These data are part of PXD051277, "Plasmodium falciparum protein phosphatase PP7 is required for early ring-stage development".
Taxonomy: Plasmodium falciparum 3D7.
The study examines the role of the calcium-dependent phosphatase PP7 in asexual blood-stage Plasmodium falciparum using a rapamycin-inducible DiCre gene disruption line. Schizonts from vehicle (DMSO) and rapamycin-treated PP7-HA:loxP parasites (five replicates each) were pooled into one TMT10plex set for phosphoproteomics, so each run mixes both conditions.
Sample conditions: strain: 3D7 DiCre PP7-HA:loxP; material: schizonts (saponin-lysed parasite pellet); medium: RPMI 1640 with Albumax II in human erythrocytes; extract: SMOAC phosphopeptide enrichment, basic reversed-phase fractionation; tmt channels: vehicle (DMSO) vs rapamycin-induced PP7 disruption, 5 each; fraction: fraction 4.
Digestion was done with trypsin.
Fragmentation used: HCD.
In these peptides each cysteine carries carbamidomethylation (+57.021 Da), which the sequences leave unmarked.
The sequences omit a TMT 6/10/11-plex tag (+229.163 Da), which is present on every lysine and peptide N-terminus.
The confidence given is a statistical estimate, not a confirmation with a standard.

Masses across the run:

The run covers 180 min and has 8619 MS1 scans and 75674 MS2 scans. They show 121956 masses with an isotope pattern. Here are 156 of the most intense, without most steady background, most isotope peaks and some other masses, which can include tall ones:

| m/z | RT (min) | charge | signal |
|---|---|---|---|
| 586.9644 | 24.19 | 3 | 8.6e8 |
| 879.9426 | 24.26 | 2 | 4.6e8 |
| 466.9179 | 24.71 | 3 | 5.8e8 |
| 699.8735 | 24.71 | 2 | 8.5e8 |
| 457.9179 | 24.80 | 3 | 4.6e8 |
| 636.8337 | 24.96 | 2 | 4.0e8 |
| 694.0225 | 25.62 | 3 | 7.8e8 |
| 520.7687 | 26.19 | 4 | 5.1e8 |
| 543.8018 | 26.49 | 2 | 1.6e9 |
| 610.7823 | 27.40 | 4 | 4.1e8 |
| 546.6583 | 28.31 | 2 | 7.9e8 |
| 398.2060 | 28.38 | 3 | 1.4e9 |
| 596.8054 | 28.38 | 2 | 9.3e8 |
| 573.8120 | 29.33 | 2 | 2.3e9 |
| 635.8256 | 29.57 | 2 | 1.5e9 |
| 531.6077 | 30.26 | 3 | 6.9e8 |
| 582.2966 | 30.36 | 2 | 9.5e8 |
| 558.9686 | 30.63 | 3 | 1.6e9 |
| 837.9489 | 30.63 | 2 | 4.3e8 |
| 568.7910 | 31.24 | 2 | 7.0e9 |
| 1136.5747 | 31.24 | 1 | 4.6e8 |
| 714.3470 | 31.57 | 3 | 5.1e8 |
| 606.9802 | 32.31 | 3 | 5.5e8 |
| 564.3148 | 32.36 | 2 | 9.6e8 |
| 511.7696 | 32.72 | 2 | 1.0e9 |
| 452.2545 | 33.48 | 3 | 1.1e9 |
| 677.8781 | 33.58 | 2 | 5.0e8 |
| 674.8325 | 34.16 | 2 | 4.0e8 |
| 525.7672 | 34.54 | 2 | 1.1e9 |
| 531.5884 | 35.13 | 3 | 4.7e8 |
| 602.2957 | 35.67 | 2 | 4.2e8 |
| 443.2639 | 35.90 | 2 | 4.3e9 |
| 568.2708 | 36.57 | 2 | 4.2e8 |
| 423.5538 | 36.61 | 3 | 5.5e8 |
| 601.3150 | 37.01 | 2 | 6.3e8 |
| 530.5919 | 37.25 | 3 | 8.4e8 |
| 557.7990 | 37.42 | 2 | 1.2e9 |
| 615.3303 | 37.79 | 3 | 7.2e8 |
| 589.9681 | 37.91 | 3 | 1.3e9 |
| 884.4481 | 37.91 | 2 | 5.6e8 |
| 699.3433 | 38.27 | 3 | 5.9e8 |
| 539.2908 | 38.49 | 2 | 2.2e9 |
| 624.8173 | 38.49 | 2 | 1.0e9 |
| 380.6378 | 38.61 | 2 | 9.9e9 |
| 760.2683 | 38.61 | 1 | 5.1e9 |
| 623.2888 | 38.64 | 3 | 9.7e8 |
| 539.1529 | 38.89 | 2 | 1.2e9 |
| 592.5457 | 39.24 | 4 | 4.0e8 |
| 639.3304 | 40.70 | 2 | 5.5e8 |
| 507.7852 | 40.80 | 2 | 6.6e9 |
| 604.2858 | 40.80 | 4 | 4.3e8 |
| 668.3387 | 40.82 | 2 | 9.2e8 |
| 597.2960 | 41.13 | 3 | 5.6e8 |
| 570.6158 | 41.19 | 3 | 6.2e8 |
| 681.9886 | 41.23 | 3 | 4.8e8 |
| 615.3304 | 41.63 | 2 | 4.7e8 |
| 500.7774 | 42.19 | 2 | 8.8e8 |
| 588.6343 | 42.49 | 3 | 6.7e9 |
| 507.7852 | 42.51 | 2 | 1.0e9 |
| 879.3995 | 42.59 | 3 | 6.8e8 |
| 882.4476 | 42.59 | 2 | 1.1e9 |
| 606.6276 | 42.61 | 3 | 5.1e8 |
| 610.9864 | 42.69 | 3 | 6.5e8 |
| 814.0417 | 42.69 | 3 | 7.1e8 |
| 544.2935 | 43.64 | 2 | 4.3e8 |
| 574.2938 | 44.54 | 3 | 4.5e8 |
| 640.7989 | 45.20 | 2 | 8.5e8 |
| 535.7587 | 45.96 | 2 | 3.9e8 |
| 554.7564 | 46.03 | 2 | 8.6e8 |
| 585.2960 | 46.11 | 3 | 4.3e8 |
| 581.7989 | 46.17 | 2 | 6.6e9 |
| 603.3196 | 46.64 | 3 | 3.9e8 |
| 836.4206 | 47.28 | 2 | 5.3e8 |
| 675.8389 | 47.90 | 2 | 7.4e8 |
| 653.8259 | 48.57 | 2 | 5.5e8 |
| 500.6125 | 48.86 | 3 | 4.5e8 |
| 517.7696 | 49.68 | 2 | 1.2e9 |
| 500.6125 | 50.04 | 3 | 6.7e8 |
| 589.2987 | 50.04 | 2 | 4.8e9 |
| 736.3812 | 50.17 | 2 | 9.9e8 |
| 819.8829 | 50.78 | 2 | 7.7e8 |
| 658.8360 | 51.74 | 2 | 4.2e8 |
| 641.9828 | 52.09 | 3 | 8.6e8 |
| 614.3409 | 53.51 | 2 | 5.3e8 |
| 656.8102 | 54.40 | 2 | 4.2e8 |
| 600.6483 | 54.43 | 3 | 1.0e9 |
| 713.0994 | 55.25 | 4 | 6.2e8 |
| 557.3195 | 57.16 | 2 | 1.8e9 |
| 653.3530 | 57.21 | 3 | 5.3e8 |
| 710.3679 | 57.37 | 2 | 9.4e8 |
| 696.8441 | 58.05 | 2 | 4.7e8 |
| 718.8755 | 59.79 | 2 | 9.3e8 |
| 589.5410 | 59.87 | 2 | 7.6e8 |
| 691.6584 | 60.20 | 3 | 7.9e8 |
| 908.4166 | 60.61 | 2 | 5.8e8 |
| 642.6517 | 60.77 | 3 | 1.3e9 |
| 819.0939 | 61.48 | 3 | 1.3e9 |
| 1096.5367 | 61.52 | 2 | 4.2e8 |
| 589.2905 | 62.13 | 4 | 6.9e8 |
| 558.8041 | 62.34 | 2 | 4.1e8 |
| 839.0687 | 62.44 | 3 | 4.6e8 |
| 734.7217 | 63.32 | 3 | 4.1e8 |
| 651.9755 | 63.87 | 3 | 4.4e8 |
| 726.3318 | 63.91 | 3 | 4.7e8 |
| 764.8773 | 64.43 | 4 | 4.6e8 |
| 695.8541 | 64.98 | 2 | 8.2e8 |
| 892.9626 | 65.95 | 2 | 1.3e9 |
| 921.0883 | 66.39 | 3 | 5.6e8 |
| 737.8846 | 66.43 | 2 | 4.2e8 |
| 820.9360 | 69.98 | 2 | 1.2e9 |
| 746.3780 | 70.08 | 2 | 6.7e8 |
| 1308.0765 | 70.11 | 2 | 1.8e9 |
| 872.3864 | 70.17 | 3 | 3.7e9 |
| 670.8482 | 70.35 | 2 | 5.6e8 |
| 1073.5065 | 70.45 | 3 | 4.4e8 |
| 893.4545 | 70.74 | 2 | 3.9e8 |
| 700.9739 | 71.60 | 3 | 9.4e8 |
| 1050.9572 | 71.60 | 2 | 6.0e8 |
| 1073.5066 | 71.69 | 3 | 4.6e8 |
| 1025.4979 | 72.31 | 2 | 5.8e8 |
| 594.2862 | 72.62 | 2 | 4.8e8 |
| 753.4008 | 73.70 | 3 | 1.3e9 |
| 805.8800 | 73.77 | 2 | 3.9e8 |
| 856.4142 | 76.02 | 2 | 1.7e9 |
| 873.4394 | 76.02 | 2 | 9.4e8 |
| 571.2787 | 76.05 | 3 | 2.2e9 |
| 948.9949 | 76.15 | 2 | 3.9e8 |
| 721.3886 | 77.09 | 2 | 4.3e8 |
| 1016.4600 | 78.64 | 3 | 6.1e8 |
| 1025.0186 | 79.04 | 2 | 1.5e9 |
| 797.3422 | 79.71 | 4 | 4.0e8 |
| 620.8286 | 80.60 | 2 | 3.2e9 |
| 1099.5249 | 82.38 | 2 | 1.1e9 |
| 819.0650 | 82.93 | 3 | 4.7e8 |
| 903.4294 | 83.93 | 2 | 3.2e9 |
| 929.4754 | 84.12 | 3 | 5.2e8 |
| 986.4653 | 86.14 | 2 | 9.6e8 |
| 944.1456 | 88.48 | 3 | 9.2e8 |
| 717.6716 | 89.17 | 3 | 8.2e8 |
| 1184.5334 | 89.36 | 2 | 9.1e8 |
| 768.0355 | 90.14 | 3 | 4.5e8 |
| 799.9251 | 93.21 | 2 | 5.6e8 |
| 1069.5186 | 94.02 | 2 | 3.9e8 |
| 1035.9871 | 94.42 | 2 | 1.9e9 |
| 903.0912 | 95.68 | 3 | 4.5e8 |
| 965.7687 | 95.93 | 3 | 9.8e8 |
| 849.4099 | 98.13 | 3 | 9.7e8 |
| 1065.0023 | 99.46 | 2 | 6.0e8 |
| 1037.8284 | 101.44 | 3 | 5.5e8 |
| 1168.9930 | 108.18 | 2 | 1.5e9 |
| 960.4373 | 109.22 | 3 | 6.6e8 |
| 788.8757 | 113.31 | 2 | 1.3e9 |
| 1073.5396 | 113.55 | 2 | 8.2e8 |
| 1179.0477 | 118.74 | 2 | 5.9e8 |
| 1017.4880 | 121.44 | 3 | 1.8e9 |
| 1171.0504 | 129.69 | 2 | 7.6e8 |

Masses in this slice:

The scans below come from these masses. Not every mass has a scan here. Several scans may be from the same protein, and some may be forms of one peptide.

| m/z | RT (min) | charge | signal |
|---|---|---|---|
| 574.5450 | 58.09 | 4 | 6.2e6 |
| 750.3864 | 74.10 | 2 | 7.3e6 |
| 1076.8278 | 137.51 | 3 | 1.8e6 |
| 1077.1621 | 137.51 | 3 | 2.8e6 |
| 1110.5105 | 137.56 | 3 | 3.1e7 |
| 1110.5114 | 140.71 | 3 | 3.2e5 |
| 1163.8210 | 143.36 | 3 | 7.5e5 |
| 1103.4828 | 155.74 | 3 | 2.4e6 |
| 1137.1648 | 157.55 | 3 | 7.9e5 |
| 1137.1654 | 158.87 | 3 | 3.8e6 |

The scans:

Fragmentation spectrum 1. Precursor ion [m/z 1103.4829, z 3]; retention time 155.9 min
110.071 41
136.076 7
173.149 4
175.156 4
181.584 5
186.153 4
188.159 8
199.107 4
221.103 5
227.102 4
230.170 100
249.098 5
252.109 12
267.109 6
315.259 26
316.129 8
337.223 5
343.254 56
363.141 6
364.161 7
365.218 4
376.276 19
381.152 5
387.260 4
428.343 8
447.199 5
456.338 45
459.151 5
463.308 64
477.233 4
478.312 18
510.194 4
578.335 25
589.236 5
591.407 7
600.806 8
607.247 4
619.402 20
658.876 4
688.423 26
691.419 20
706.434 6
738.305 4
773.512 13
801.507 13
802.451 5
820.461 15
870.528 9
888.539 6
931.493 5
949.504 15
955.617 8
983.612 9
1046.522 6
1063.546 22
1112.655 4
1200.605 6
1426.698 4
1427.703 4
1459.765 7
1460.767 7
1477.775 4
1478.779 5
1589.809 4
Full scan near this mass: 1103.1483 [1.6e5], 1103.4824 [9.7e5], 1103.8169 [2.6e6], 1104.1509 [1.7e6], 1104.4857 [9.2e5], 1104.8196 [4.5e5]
Top hit: LLYSIS[+79.9663]LES[+79.9663]Y[+79.9663]DEPEHNEELDSK
Estimated confidence: 80%
Also possible: LLYS[+79.9663]ISLES[+79.9663]Y[+79.9663]DEPEHNEELDSK [10%]
Too few site-determining ions to place the modification firmly.
Source protein: START domain-containing protein (PF3D7_0911100, Q8I341)
Labelled peaks, taking the likeliest candidate: Imm-H at 110.07, Imm-Y at 136.08, int EP-CO at 199.11, int EP at 227.10, intact tag at 230.17, int EH-H2O at 249.10, int HN at 252.11, int EH at 267.11, a1 at 315.26, b1 at 343.25, int EHN-H2O at 363.14, int PEH at 364.16, y1 at 376.28, int EHN at 381.15, a2 at 428.34, b2 at 456.34, y2 at 463.31, int EHNE at 510.19, y3 at 578.34, a3 at 591.41, y8^2 at 600.81, int PEHNE at 607.25, b3 at 619.40, b4-H2O at 688.42, y4 at 691.42, b4 at 706.43, b5-H2O at 801.51, y5-H2O at 802.45, y5 at 820.46, b6-H3PO4 at 888.54, y6-H2O at 931.49, y6 at 949.50, y7-NH3 at 1046.52, y7 at 1063.55, y8 at 1200.61, y10 at 1426.70, y10 M+1 at 1427.70

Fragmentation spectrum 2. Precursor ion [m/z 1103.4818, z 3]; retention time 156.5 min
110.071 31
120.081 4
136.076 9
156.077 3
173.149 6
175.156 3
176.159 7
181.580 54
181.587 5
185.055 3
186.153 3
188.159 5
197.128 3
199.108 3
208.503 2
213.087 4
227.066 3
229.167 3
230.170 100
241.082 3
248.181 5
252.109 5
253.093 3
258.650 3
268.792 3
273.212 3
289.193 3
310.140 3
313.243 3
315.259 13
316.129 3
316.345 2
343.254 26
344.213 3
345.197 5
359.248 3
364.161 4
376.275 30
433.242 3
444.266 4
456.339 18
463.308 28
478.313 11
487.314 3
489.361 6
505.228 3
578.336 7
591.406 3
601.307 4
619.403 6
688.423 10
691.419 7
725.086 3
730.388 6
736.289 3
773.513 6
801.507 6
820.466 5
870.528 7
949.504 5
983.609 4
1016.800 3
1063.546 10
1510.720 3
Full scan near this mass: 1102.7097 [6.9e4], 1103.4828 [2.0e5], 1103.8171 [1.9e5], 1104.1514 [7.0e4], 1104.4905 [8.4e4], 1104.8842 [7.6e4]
Top hit: LLYS[+79.9663]IS[+79.9663]LES[+79.9663]YDEPEHNEELDSK
Estimated confidence: 50%
Also possible: LLYS[+79.9663]ISLES[+79.9663]Y[+79.9663]DEPEHNEELDSK [25%]; LLYS[+79.9663]IS[+79.9663]LESY[+79.9663]DEPEHNEELDSK [20%]
Too few site-determining ions to place the modification firmly.
Source protein: START domain-containing protein (PF3D7_0911100, Q8I341)
Labelled peaks, taking the likeliest candidate: Imm-H at 110.07, Imm-Y at 136.08, intact tag at 230.17, a1 at 315.26, b1 at 343.25, y1-NH3 at 359.25, int PEH at 364.16, y1 at 376.28, b2 at 456.34, y2 at 463.31, y3 at 578.34, a3 at 591.41, b3 at 619.40, b4-H3PO4 at 688.42, y4 at 691.42, int PEHNEE at 736.29, b5-H3PO4 at 801.51, y5 at 820.47, y6 at 949.50, y7 at 1063.55

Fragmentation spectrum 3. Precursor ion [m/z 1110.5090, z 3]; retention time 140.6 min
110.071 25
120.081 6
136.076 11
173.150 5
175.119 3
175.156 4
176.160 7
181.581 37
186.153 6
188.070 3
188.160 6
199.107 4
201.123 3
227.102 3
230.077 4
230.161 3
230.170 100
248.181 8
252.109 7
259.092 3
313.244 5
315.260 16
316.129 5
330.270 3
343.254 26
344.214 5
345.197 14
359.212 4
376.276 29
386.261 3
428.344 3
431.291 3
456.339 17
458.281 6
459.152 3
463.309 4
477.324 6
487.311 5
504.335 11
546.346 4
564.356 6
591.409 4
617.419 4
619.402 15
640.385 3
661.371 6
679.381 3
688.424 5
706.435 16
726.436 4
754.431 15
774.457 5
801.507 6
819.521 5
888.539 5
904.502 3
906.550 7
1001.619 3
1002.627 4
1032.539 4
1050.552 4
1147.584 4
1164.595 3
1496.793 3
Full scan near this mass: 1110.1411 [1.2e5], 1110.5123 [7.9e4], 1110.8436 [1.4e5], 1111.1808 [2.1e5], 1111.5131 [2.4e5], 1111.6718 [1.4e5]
Top hit: LLYSISLES[+79.9663]Y[+79.9663]DEPEHNEELDSKT
Estimated confidence: 65%
Also possible: LLYSIS[+79.9663]LES[+79.9663]YDEPEHNEELDSKT [20%]; LLYSIS[+79.9663]LESY[+79.9663]DEPEHNEELDSKT [10%]
Too few site-determining ions to place the modification firmly.
Source protein: START domain-containing protein (PF3D7_0911100, Q8I341)
Labelled peaks, taking the likeliest candidate: Imm-H at 110.07, Imm-Y at 136.08, y2-H2O^2 at 230.16, intact tag at 230.17, a1 at 315.26, b1 at 343.25, a2 at 428.34, b2 at 456.34, y2 at 477.32, y3-H2O at 546.35, y3 at 564.36, a3 at 591.41, b3 at 619.40, y4-H2O at 661.37, y4 at 679.38, b4-H2O at 688.42, b4 at 706.44, y5-H2O at 774.46, b5-H2O at 801.51, b5 at 819.52, b6-H2O at 888.54, b6 at 906.55, b7-H2O at 1001.62, y7-H2O at 1032.54, y7 at 1050.55, y8 at 1164.60

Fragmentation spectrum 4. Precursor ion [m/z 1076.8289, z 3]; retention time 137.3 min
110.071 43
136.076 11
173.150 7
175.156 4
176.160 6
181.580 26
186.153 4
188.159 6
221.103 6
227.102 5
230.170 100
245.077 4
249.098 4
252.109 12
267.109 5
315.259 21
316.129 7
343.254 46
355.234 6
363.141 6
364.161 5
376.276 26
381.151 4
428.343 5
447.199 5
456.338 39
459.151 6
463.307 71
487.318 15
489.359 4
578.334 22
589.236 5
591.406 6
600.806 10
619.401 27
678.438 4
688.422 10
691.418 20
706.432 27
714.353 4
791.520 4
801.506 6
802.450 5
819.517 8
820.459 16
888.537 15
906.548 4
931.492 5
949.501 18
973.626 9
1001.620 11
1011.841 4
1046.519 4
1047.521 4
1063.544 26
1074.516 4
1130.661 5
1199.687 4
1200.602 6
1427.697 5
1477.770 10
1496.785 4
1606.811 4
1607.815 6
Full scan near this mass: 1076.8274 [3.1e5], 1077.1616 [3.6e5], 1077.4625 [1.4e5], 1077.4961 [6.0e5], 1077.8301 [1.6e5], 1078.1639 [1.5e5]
Top hit: LLYSIS[+79.9663]LES[+79.9663]YDEPEHNEELDSK
Estimated confidence: 55%
Also possible: LLYSIS[+79.9663]LESY[+79.9663]DEPEHNEELDSK [30%]; LLYSISLES[+79.9663]Y[+79.9663]DEPEHNEELDSK [10%]
Too few site-determining ions to place the modification firmly.
Source protein: START domain-containing protein (PF3D7_0911100, Q8I341)
Labelled peaks, taking the likeliest candidate: Imm-H at 110.07, Imm-Y at 136.08, int EP at 227.10, intact tag at 230.17, int DE at 245.08, int EH-H2O at 249.10, int HN at 252.11, int EH at 267.11, a1 at 315.26, b1 at 343.25, int EHN-H2O at 363.14, int PEH at 364.16, y1 at 376.28, int EHN at 381.15, a2 at 428.34, b2 at 456.34, y2 at 463.31, y3 at 578.33, a3 at 591.41, y8^2 at 600.81, b3 at 619.40, a4 at 678.44, b4-H2O at 688.42, y4 at 691.42, b4 at 706.43, a5 at 791.52, b5-H2O at 801.51, y5-H2O at 802.45, b5 at 819.52, y5 at 820.46, b6-H3PO4 at 888.54, y6-H2O at 931.49, y6 at 949.50, b7-H3PO4 at 1001.62, y7-NH3 at 1046.52, y7-NH3 M+1 at 1047.52, y7 at 1063.54, b8-H3PO4 at 1130.66, y8 at 1200.60

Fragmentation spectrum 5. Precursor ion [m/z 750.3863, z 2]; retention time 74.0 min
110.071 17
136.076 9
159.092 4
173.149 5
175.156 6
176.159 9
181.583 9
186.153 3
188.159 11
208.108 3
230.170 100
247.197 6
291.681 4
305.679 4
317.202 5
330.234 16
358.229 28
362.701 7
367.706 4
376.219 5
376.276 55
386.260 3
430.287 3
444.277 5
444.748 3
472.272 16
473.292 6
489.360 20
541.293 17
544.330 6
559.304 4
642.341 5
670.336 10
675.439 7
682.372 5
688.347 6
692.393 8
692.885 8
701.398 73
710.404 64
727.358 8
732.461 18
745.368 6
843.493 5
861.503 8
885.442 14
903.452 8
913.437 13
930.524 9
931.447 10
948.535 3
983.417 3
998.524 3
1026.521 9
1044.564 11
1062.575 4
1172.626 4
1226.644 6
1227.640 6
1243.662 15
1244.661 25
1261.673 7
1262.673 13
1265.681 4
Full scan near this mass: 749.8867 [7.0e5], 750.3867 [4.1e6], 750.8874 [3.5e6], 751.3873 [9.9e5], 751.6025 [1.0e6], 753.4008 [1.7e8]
Top hit: QNS[+79.9663]EGWIK
Estimated confidence: 99%
Source protein: START domain-containing protein (PF3D7_0911100, Q8I341)
Labelled peaks: Imm-W at 159.09, intact tag at 230.17, a1 at 330.23, b1 at 358.23, y1 at 376.28, a2 at 444.28, b2 at 472.27, y2 at 489.36, b3-H3PO4 at 541.29, b4-H3PO4 at 670.34, y3 at 675.44, parent-H3PO4^2 at 701.40, b5-H3PO4 at 727.36, y4 at 732.46, y5-H2O at 843.49, y5 at 861.50, b6-H3PO4 at 913.44, y6-H3PO4 at 930.52, b7-H3PO4 at 1026.52, y7-H3PO4 at 1044.56

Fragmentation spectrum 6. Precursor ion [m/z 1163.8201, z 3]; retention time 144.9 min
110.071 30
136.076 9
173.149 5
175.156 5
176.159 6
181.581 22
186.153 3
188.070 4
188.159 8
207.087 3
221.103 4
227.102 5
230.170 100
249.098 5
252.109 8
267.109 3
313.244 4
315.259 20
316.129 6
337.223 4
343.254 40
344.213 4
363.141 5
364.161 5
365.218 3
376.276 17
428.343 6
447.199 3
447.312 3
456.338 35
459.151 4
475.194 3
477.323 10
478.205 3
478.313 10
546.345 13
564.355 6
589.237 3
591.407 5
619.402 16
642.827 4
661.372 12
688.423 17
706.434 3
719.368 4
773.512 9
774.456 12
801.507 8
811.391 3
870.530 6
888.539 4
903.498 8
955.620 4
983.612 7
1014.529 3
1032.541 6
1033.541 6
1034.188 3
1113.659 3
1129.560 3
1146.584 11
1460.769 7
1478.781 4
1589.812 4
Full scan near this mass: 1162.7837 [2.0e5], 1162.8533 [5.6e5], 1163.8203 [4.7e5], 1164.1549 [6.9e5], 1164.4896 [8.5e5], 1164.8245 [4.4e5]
Top hit: LLYSIS[+79.9663]LES[+79.9663]Y[+79.9663]DEPEHNEELDS[+79.9663]KT
Estimated confidence: 70%
Also possible: LLYS[+79.9663]ISLES[+79.9663]Y[+79.9663]DEPEHNEELDS[+79.9663]KT [20%]
Too few site-determining ions to place the modification firmly.
Source protein: START domain-containing protein (PF3D7_0911100, Q8I341)
Labelled peaks, taking the likeliest candidate: Imm-H at 110.07, Imm-Y at 136.08, int EP at 227.10, intact tag at 230.17, int EH-H2O at 249.10, int HN at 252.11, int EH at 267.11, a1 at 315.26, b1 at 343.25, int PEH at 364.16, a2 at 428.34, b2 at 456.34, y2 at 477.32, int PEHN at 478.21, y3-H3PO4 at 546.35, a3 at 591.41, b3 at 619.40, y4-H3PO4 at 661.37, b4-H2O at 688.42, b4 at 706.43, y5-H3PO4 at 774.46, b5-H2O at 801.51, b6-H3PO4 at 888.54, y6-H3PO4 at 903.50, y7-H3PO4 at 1032.54, y7-H3PO4 M+1 at 1033.54, y8-H3PO4 at 1146.58

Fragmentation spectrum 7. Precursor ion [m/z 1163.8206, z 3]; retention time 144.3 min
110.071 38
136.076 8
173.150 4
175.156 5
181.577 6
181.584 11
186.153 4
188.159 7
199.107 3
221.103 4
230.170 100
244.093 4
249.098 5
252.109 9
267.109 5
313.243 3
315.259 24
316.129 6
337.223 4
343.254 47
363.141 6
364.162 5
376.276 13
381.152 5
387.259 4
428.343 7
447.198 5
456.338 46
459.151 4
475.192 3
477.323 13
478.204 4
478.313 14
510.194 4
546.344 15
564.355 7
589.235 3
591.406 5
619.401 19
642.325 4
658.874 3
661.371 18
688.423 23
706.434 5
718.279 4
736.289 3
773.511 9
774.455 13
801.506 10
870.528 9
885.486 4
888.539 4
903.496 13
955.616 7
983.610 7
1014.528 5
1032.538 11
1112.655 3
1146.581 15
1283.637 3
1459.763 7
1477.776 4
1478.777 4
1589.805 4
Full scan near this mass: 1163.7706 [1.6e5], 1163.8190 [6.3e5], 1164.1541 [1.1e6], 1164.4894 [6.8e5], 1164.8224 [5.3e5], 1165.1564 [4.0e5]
Top hit: LLYSIS[+79.9663]LES[+79.9663]Y[+79.9663]DEPEHNEELDS[+79.9663]KT
Estimated confidence: 75%
Also possible: LLYS[+79.9663]ISLES[+79.9663]Y[+79.9663]DEPEHNEELDS[+79.9663]KT [10%]; LLYSIS[+79.9663]LES[+79.9663]Y[+79.9663]DEPEHNEELDSKT[+79.9663] [5%]
Too few site-determining ions to place the modification firmly.
Source protein: START domain-containing protein (PF3D7_0911100, Q8I341)
Labelled peaks, taking the likeliest candidate: Imm-H at 110.07, Imm-Y at 136.08, intact tag at 230.17, int NE at 244.09, int EH-H2O at 249.10, int HN at 252.11, int EH at 267.11, a1 at 315.26, b1 at 343.25, int EHN-H2O at 363.14, int PEH at 364.16, int EHN at 381.15, a2 at 428.34, b2 at 456.34, y2 at 477.32, int PEHN at 478.20, int EHNE at 510.19, y3-H3PO4 at 546.34, a3 at 591.41, b3 at 619.40, y9-H3PO4^2 at 642.33, y4-H3PO4 at 661.37, b4-H2O at 688.42, b4 at 706.43, int PEHNEE at 736.29, y5-H3PO4 at 774.46, b5-H2O at 801.51, b6-H3PO4 at 888.54, y6-H3PO4 at 903.50, y7-H3PO4 at 1032.54, y8-H3PO4 at 1146.58, y9-H3PO4 at 1283.64

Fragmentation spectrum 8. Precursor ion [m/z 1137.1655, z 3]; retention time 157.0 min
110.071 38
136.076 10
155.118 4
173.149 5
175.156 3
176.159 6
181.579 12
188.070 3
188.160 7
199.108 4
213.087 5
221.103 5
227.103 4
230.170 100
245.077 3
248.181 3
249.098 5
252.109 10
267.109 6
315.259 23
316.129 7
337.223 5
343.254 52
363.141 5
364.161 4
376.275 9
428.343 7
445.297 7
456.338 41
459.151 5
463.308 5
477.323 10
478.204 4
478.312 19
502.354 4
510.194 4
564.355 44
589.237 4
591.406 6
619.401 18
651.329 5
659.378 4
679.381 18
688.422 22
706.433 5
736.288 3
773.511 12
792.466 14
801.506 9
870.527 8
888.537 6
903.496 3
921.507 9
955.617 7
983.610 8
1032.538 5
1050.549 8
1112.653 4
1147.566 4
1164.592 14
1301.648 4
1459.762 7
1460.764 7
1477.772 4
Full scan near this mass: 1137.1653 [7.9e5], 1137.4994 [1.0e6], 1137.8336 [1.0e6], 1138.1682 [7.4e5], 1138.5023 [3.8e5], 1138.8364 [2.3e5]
Top hit: LLYSIS[+79.9663]LES[+79.9663]Y[+79.9663]DEPEHNEELDSKT
Estimated confidence: 80%
Also possible: LLYS[+79.9663]ISLES[+79.9663]Y[+79.9663]DEPEHNEELDSKT [10%]
Too few site-determining ions to place the modification firmly.
Source protein: START domain-containing protein (PF3D7_0911100, Q8I341)
Labelled peaks, taking the likeliest candidate: Imm-H at 110.07, Imm-Y at 136.08, int EP-CO at 199.11, int EP at 227.10, intact tag at 230.17, int DE at 245.08, int EH-H2O at 249.10, int HN at 252.11, int EH at 267.11, a1 at 315.26, b1 at 343.25, int PEH at 364.16, a2 at 428.34, int SK at 445.30, b2 at 456.34, y2 at 477.32, int PEHN at 478.20, int EHNE at 510.19, y3 at 564.36, a3 at 591.41, b3 at 619.40, y9^2 at 651.33, y4 at 679.38, b4-H2O at 688.42, b4 at 706.43, int PEHNEE at 736.29, y5 at 792.47, b5-H2O at 801.51, b6-H3PO4 at 888.54, y6-H2O at 903.50, y6 at 921.51, y7-H2O at 1032.54, y7 at 1050.55, y8-NH3 at 1147.57, y8 at 1164.59, y9 at 1301.65

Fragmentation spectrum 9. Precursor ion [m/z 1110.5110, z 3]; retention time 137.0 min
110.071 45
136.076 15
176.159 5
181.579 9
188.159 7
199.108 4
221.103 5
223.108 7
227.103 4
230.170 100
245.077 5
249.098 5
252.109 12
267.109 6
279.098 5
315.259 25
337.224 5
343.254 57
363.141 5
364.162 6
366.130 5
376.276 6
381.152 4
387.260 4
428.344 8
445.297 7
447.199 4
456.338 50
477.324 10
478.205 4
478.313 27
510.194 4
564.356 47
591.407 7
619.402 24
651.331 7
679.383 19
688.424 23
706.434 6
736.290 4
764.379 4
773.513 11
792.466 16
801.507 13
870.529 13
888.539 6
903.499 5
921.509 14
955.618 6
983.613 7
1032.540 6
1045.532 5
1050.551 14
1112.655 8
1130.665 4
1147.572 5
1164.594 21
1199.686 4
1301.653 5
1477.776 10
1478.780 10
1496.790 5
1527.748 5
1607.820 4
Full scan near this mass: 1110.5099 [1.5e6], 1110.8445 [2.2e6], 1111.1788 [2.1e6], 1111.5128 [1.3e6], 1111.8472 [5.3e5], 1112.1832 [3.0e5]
Top hit: LLYSIS[+79.9663]LES[+79.9663]YDEPEHNEELDSKT
Estimated confidence: 50%
Also possible: LLYSIS[+79.9663]LESY[+79.9663]DEPEHNEELDSKT [40%]
Too few site-determining ions to place the modification firmly.
Source protein: START domain-containing protein (PF3D7_0911100, Q8I341)
Labelled peaks, taking the likeliest candidate: Imm-H at 110.07, Imm-Y at 136.08, int EP-CO at 199.11, int EP at 227.10, intact tag at 230.17, int DE at 245.08, int EH-H2O at 249.10, int HN at 252.11, int EH at 267.11, int YD at 279.10, a1 at 315.26, b1 at 343.25, int EHN-H2O at 363.14, int PEH at 364.16, int EHN at 381.15, a2 at 428.34, int SK at 445.30, b2 at 456.34, y2 at 477.32, int PEHN at 478.21, int EHNE at 510.19, y3 at 564.36, a3 at 591.41, b3 at 619.40, y9^2 at 651.33, y4 at 679.38, b4-H2O at 688.42, b4 at 706.43, int PEHNEE at 736.29, y11^2 at 764.38, y5 at 792.47, b5-H2O at 801.51, b6-H3PO4 at 888.54, y6-H2O at 903.50, y6 at 921.51, y7-H2O at 1032.54, y7 at 1050.55, b8-H3PO4 at 1130.67, y8-NH3 at 1147.57, y8 at 1164.59, y9 at 1301.65, y11 at 1527.75

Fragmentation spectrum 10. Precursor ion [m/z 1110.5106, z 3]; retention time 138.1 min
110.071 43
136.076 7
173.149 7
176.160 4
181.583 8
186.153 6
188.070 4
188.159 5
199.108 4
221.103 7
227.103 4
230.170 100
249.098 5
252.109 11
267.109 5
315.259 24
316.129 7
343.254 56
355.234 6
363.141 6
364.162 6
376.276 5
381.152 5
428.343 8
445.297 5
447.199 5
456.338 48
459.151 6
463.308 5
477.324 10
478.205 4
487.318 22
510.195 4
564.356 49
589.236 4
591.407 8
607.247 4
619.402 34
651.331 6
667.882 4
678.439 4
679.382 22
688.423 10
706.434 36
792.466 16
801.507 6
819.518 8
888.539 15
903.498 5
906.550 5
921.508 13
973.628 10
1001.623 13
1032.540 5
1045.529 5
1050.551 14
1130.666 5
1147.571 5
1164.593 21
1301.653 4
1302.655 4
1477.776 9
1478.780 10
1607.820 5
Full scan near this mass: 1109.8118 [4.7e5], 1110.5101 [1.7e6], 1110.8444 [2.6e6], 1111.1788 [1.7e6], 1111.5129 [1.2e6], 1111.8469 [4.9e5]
Top hit: LLYSIS[+79.9663]LES[+79.9663]YDEPEHNEELDSKT
Estimated confidence: 50%
Also possible: LLYSIS[+79.9663]LESY[+79.9663]DEPEHNEELDSKT [35%]; LLYSISLES[+79.9663]Y[+79.9663]DEPEHNEELDSKT [15%]
Too few site-determining ions to place the modification firmly.
Source protein: START domain-containing protein (PF3D7_0911100, Q8I341)
Labelled peaks, taking the likeliest candidate: Imm-H at 110.07, Imm-Y at 136.08, int EP-CO at 199.11, int EP at 227.10, intact tag at 230.17, int EH-H2O at 249.10, int HN at 252.11, int EH at 267.11, a1 at 315.26, b1 at 343.25, int EHN-H2O at 363.14, int PEH at 364.16, int EHN at 381.15, a2 at 428.34, int SK at 445.30, b2 at 456.34, y2 at 477.32, int PEHN at 478.21, int EHNE at 510.20, y3 at 564.36, a3 at 591.41, int PEHNE at 607.25, b3 at 619.40, y9^2 at 651.33, a4 at 678.44, y4 at 679.38, b4-H2O at 688.42, b4 at 706.43, y5 at 792.47, b5-H2O at 801.51, b5 at 819.52, b6-H3PO4 at 888.54, y6-H2O at 903.50, y6 at 921.51, b7-H3PO4 at 1001.62, y7-H2O at 1032.54, y7 at 1050.55, b8-H3PO4 at 1130.67, y8-NH3 at 1147.57, y8 at 1164.59, y9 at 1301.65, y9 M+1 at 1302.66

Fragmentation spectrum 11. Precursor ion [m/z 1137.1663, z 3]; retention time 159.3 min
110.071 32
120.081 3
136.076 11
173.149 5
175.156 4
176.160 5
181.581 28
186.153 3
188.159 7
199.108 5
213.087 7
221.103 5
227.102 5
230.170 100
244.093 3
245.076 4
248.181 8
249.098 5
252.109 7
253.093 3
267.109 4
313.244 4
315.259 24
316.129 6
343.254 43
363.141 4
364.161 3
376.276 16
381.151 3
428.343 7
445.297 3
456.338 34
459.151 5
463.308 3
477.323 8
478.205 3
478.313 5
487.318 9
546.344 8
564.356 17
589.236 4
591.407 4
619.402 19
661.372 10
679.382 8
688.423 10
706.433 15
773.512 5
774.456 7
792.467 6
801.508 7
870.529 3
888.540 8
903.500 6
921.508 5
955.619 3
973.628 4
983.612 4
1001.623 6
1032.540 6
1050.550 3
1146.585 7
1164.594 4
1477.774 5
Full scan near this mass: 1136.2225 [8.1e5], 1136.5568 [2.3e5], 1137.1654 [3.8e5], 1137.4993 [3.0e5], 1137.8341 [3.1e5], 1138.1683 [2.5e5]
Top hit: LLYSIS[+79.9663]LES[+79.9663]Y[+79.9663]DEPEHNEELDSKT
Estimated confidence: 90%
Also possible: LLYS[+79.9663]ISLES[+79.9663]Y[+79.9663]DEPEHNEELDSKT [5%]
Too few site-determining ions to place the modification firmly.
Source protein: START domain-containing protein (PF3D7_0911100, Q8I341)
Labelled peaks, taking the likeliest candidate: Imm-H at 110.07, Imm-Y at 136.08, int EP-CO at 199.11, int EP at 227.10, intact tag at 230.17, int NE at 244.09, int DE at 245.08, int EH-H2O at 249.10, int HN at 252.11, int EH at 267.11, a1 at 315.26, b1 at 343.25, int EHN-H2O at 363.14, int PEH at 364.16, int EHN at 381.15, a2 at 428.34, int SK at 445.30, b2 at 456.34, y2 at 477.32, int PEHN at 478.21, y3-H2O at 546.34, y3 at 564.36, a3 at 591.41, b3 at 619.40, y4-H2O at 661.37, y4 at 679.38, b4-H2O at 688.42, b4 at 706.43, y5-H2O at 774.46, y5 at 792.47, b5-H2O at 801.51, b6-H3PO4 at 888.54, y6-H2O at 903.50, y6 at 921.51, b7-H3PO4 at 1001.62, y7-H2O at 1032.54, y7 at 1050.55, y8-H2O at 1146.59, y8 at 1164.59

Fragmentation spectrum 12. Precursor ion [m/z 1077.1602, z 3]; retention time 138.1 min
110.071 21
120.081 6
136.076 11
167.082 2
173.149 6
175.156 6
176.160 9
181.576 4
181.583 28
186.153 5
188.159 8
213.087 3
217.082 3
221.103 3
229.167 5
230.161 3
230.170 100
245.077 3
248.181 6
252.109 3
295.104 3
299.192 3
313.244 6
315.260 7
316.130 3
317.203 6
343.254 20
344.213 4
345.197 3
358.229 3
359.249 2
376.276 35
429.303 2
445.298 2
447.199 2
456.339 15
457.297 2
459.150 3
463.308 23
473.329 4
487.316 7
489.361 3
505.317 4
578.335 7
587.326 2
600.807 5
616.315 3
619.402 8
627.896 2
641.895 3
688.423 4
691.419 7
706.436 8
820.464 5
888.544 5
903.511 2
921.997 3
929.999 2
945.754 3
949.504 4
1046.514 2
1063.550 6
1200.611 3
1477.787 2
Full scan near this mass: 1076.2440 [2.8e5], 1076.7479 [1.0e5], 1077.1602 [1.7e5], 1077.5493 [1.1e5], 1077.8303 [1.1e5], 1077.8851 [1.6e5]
Top hit: LLYSIS[+79.9663]LES[+79.9663]YDEPEHNEELDSK at M+1
Estimated confidence: 60%
Also possible: LLYSIS[+79.9663]LESY[+79.9663]DEPEHNEELDSK at M+1 [25%]
Too few site-determining ions to place the modification firmly.
Source protein: START domain-containing protein (PF3D7_0911100, Q8I341)
Labelled peaks, taking the likeliest candidate: Imm-H at 110.07, Imm-Y at 136.08, int DE-CO at 217.08, intact tag at 230.17, int DE at 245.08, int HN at 252.11, a1 at 315.26, b1 at 343.25, y1-NH3 at 359.25, y1 at 376.28, y2-H2O at 445.30, b2 at 456.34, y2 at 463.31, y3 at 578.34, y8^2 at 600.81, b3 at 619.40, b4-H2O at 688.42, y4 at 691.42, b4 at 706.44, y5 at 820.46, b6-H3PO4 at 888.54, y6 at 949.50, y7-NH3 at 1046.51, y7 at 1063.55, y8 at 1200.61

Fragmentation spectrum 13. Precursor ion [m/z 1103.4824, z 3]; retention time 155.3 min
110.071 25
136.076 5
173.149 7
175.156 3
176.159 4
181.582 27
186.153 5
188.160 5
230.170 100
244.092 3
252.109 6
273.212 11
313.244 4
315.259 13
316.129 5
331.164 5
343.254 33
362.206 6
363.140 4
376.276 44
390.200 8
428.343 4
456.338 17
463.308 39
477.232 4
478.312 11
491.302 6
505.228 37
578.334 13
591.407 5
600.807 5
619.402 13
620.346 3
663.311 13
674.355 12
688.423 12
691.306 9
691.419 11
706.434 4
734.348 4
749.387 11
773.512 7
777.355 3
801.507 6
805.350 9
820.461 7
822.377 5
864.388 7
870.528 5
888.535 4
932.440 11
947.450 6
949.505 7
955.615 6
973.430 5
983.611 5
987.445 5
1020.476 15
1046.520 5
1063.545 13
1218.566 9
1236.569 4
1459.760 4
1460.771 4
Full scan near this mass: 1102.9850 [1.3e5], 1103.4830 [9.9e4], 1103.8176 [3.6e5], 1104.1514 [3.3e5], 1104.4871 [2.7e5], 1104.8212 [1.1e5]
Relative to scan 11, the neutral mass is about 101.05 Da lighter. Shared peaks include scan 11's b1, b2, b3 and b4. Shifted by that mass: scan 11's y2 to 376.28 (y1 here), y3 to 463.31 (y2 here), y4 to 578.33 (y3 here), y5 to 691.42 (y4 here), y6 to 820.46 (y5 here).
Top hit: LLYSIS[+79.9663]LES[+79.9663]Y[+79.9663]DEPEHNEELDSK
Estimated confidence: 75%
Also possible: LLYS[+79.9663]ISLES[+79.9663]Y[+79.9663]DEPEHNEELDSK [15%]
Too few site-determining ions to place the modification firmly.
Source protein: START domain-containing protein (PF3D7_0911100, Q8I341)
Labelled peaks, taking the likeliest candidate: Imm-H at 110.07, Imm-Y at 136.08, intact tag at 230.17, int NE at 244.09, int HN at 252.11, a1 at 315.26, b1 at 343.25, y1 at 376.28, a2 at 428.34, b2 at 456.34, y2 at 463.31, y3 at 578.33, a3 at 591.41, y8^2 at 600.81, b3 at 619.40, b4-H2O at 688.42, y4 at 691.42, b4 at 706.43, b5-H2O at 801.51, y5 at 820.46, b6-H3PO4 at 888.54, y6 at 949.51, y7-NH3 at 1046.52, y7 at 1063.55

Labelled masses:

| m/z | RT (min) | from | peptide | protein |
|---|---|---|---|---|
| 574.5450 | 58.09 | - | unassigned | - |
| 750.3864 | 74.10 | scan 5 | QNS[+79.9663]EGWIK | START domain-containing protein (Q8I341) |
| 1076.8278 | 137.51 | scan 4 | LLYSIS[+79.9663]LES[+79.9663]YDEPEHNEELDSK (site uncertain) | START domain-containing protein (Q8I341) |
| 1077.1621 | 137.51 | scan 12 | LLYSIS[+79.9663]LES[+79.9663]YDEPEHNEELDSK at M+1 (site uncertain) | START domain-containing protein (Q8I341) |
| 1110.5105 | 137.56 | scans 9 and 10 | LLYSIS[+79.9663]LES[+79.9663]YDEPEHNEELDSKT (site uncertain) | START domain-containing protein (Q8I341) |
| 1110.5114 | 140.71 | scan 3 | LLYSISLES[+79.9663]Y[+79.9663]DEPEHNEELDSKT (site uncertain) | START domain-containing protein (Q8I341) |
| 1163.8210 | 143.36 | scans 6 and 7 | LLYSIS[+79.9663]LES[+79.9663]Y[+79.9663]DEPEHNEELDS[+79.9663]KT (site uncertain) | START domain-containing protein (Q8I341) |
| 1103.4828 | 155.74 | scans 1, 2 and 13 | LLYSIS[+79.9663]LES[+79.9663]Y[+79.9663]DEPEHNEELDSK (site uncertain) | START domain-containing protein (Q8I341) |
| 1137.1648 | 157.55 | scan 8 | LLYSIS[+79.9663]LES[+79.9663]Y[+79.9663]DEPEHNEELDSKT (site uncertain) | START domain-containing protein (Q8I341) |
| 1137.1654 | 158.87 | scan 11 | LLYSIS[+79.9663]LES[+79.9663]Y[+79.9663]DEPEHNEELDSKT (site uncertain) | START domain-containing protein (Q8I341) |

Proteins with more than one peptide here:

- Scans 1, 2, 3, 4, 5, 6, 7, 8, 9, 10, 11, 12 and 13: 3 peptides of START domain-containing protein (PF3D7_0911100, Q8I341). These scans cover residues 880-887 and 1143-1165 of its 1165 residues.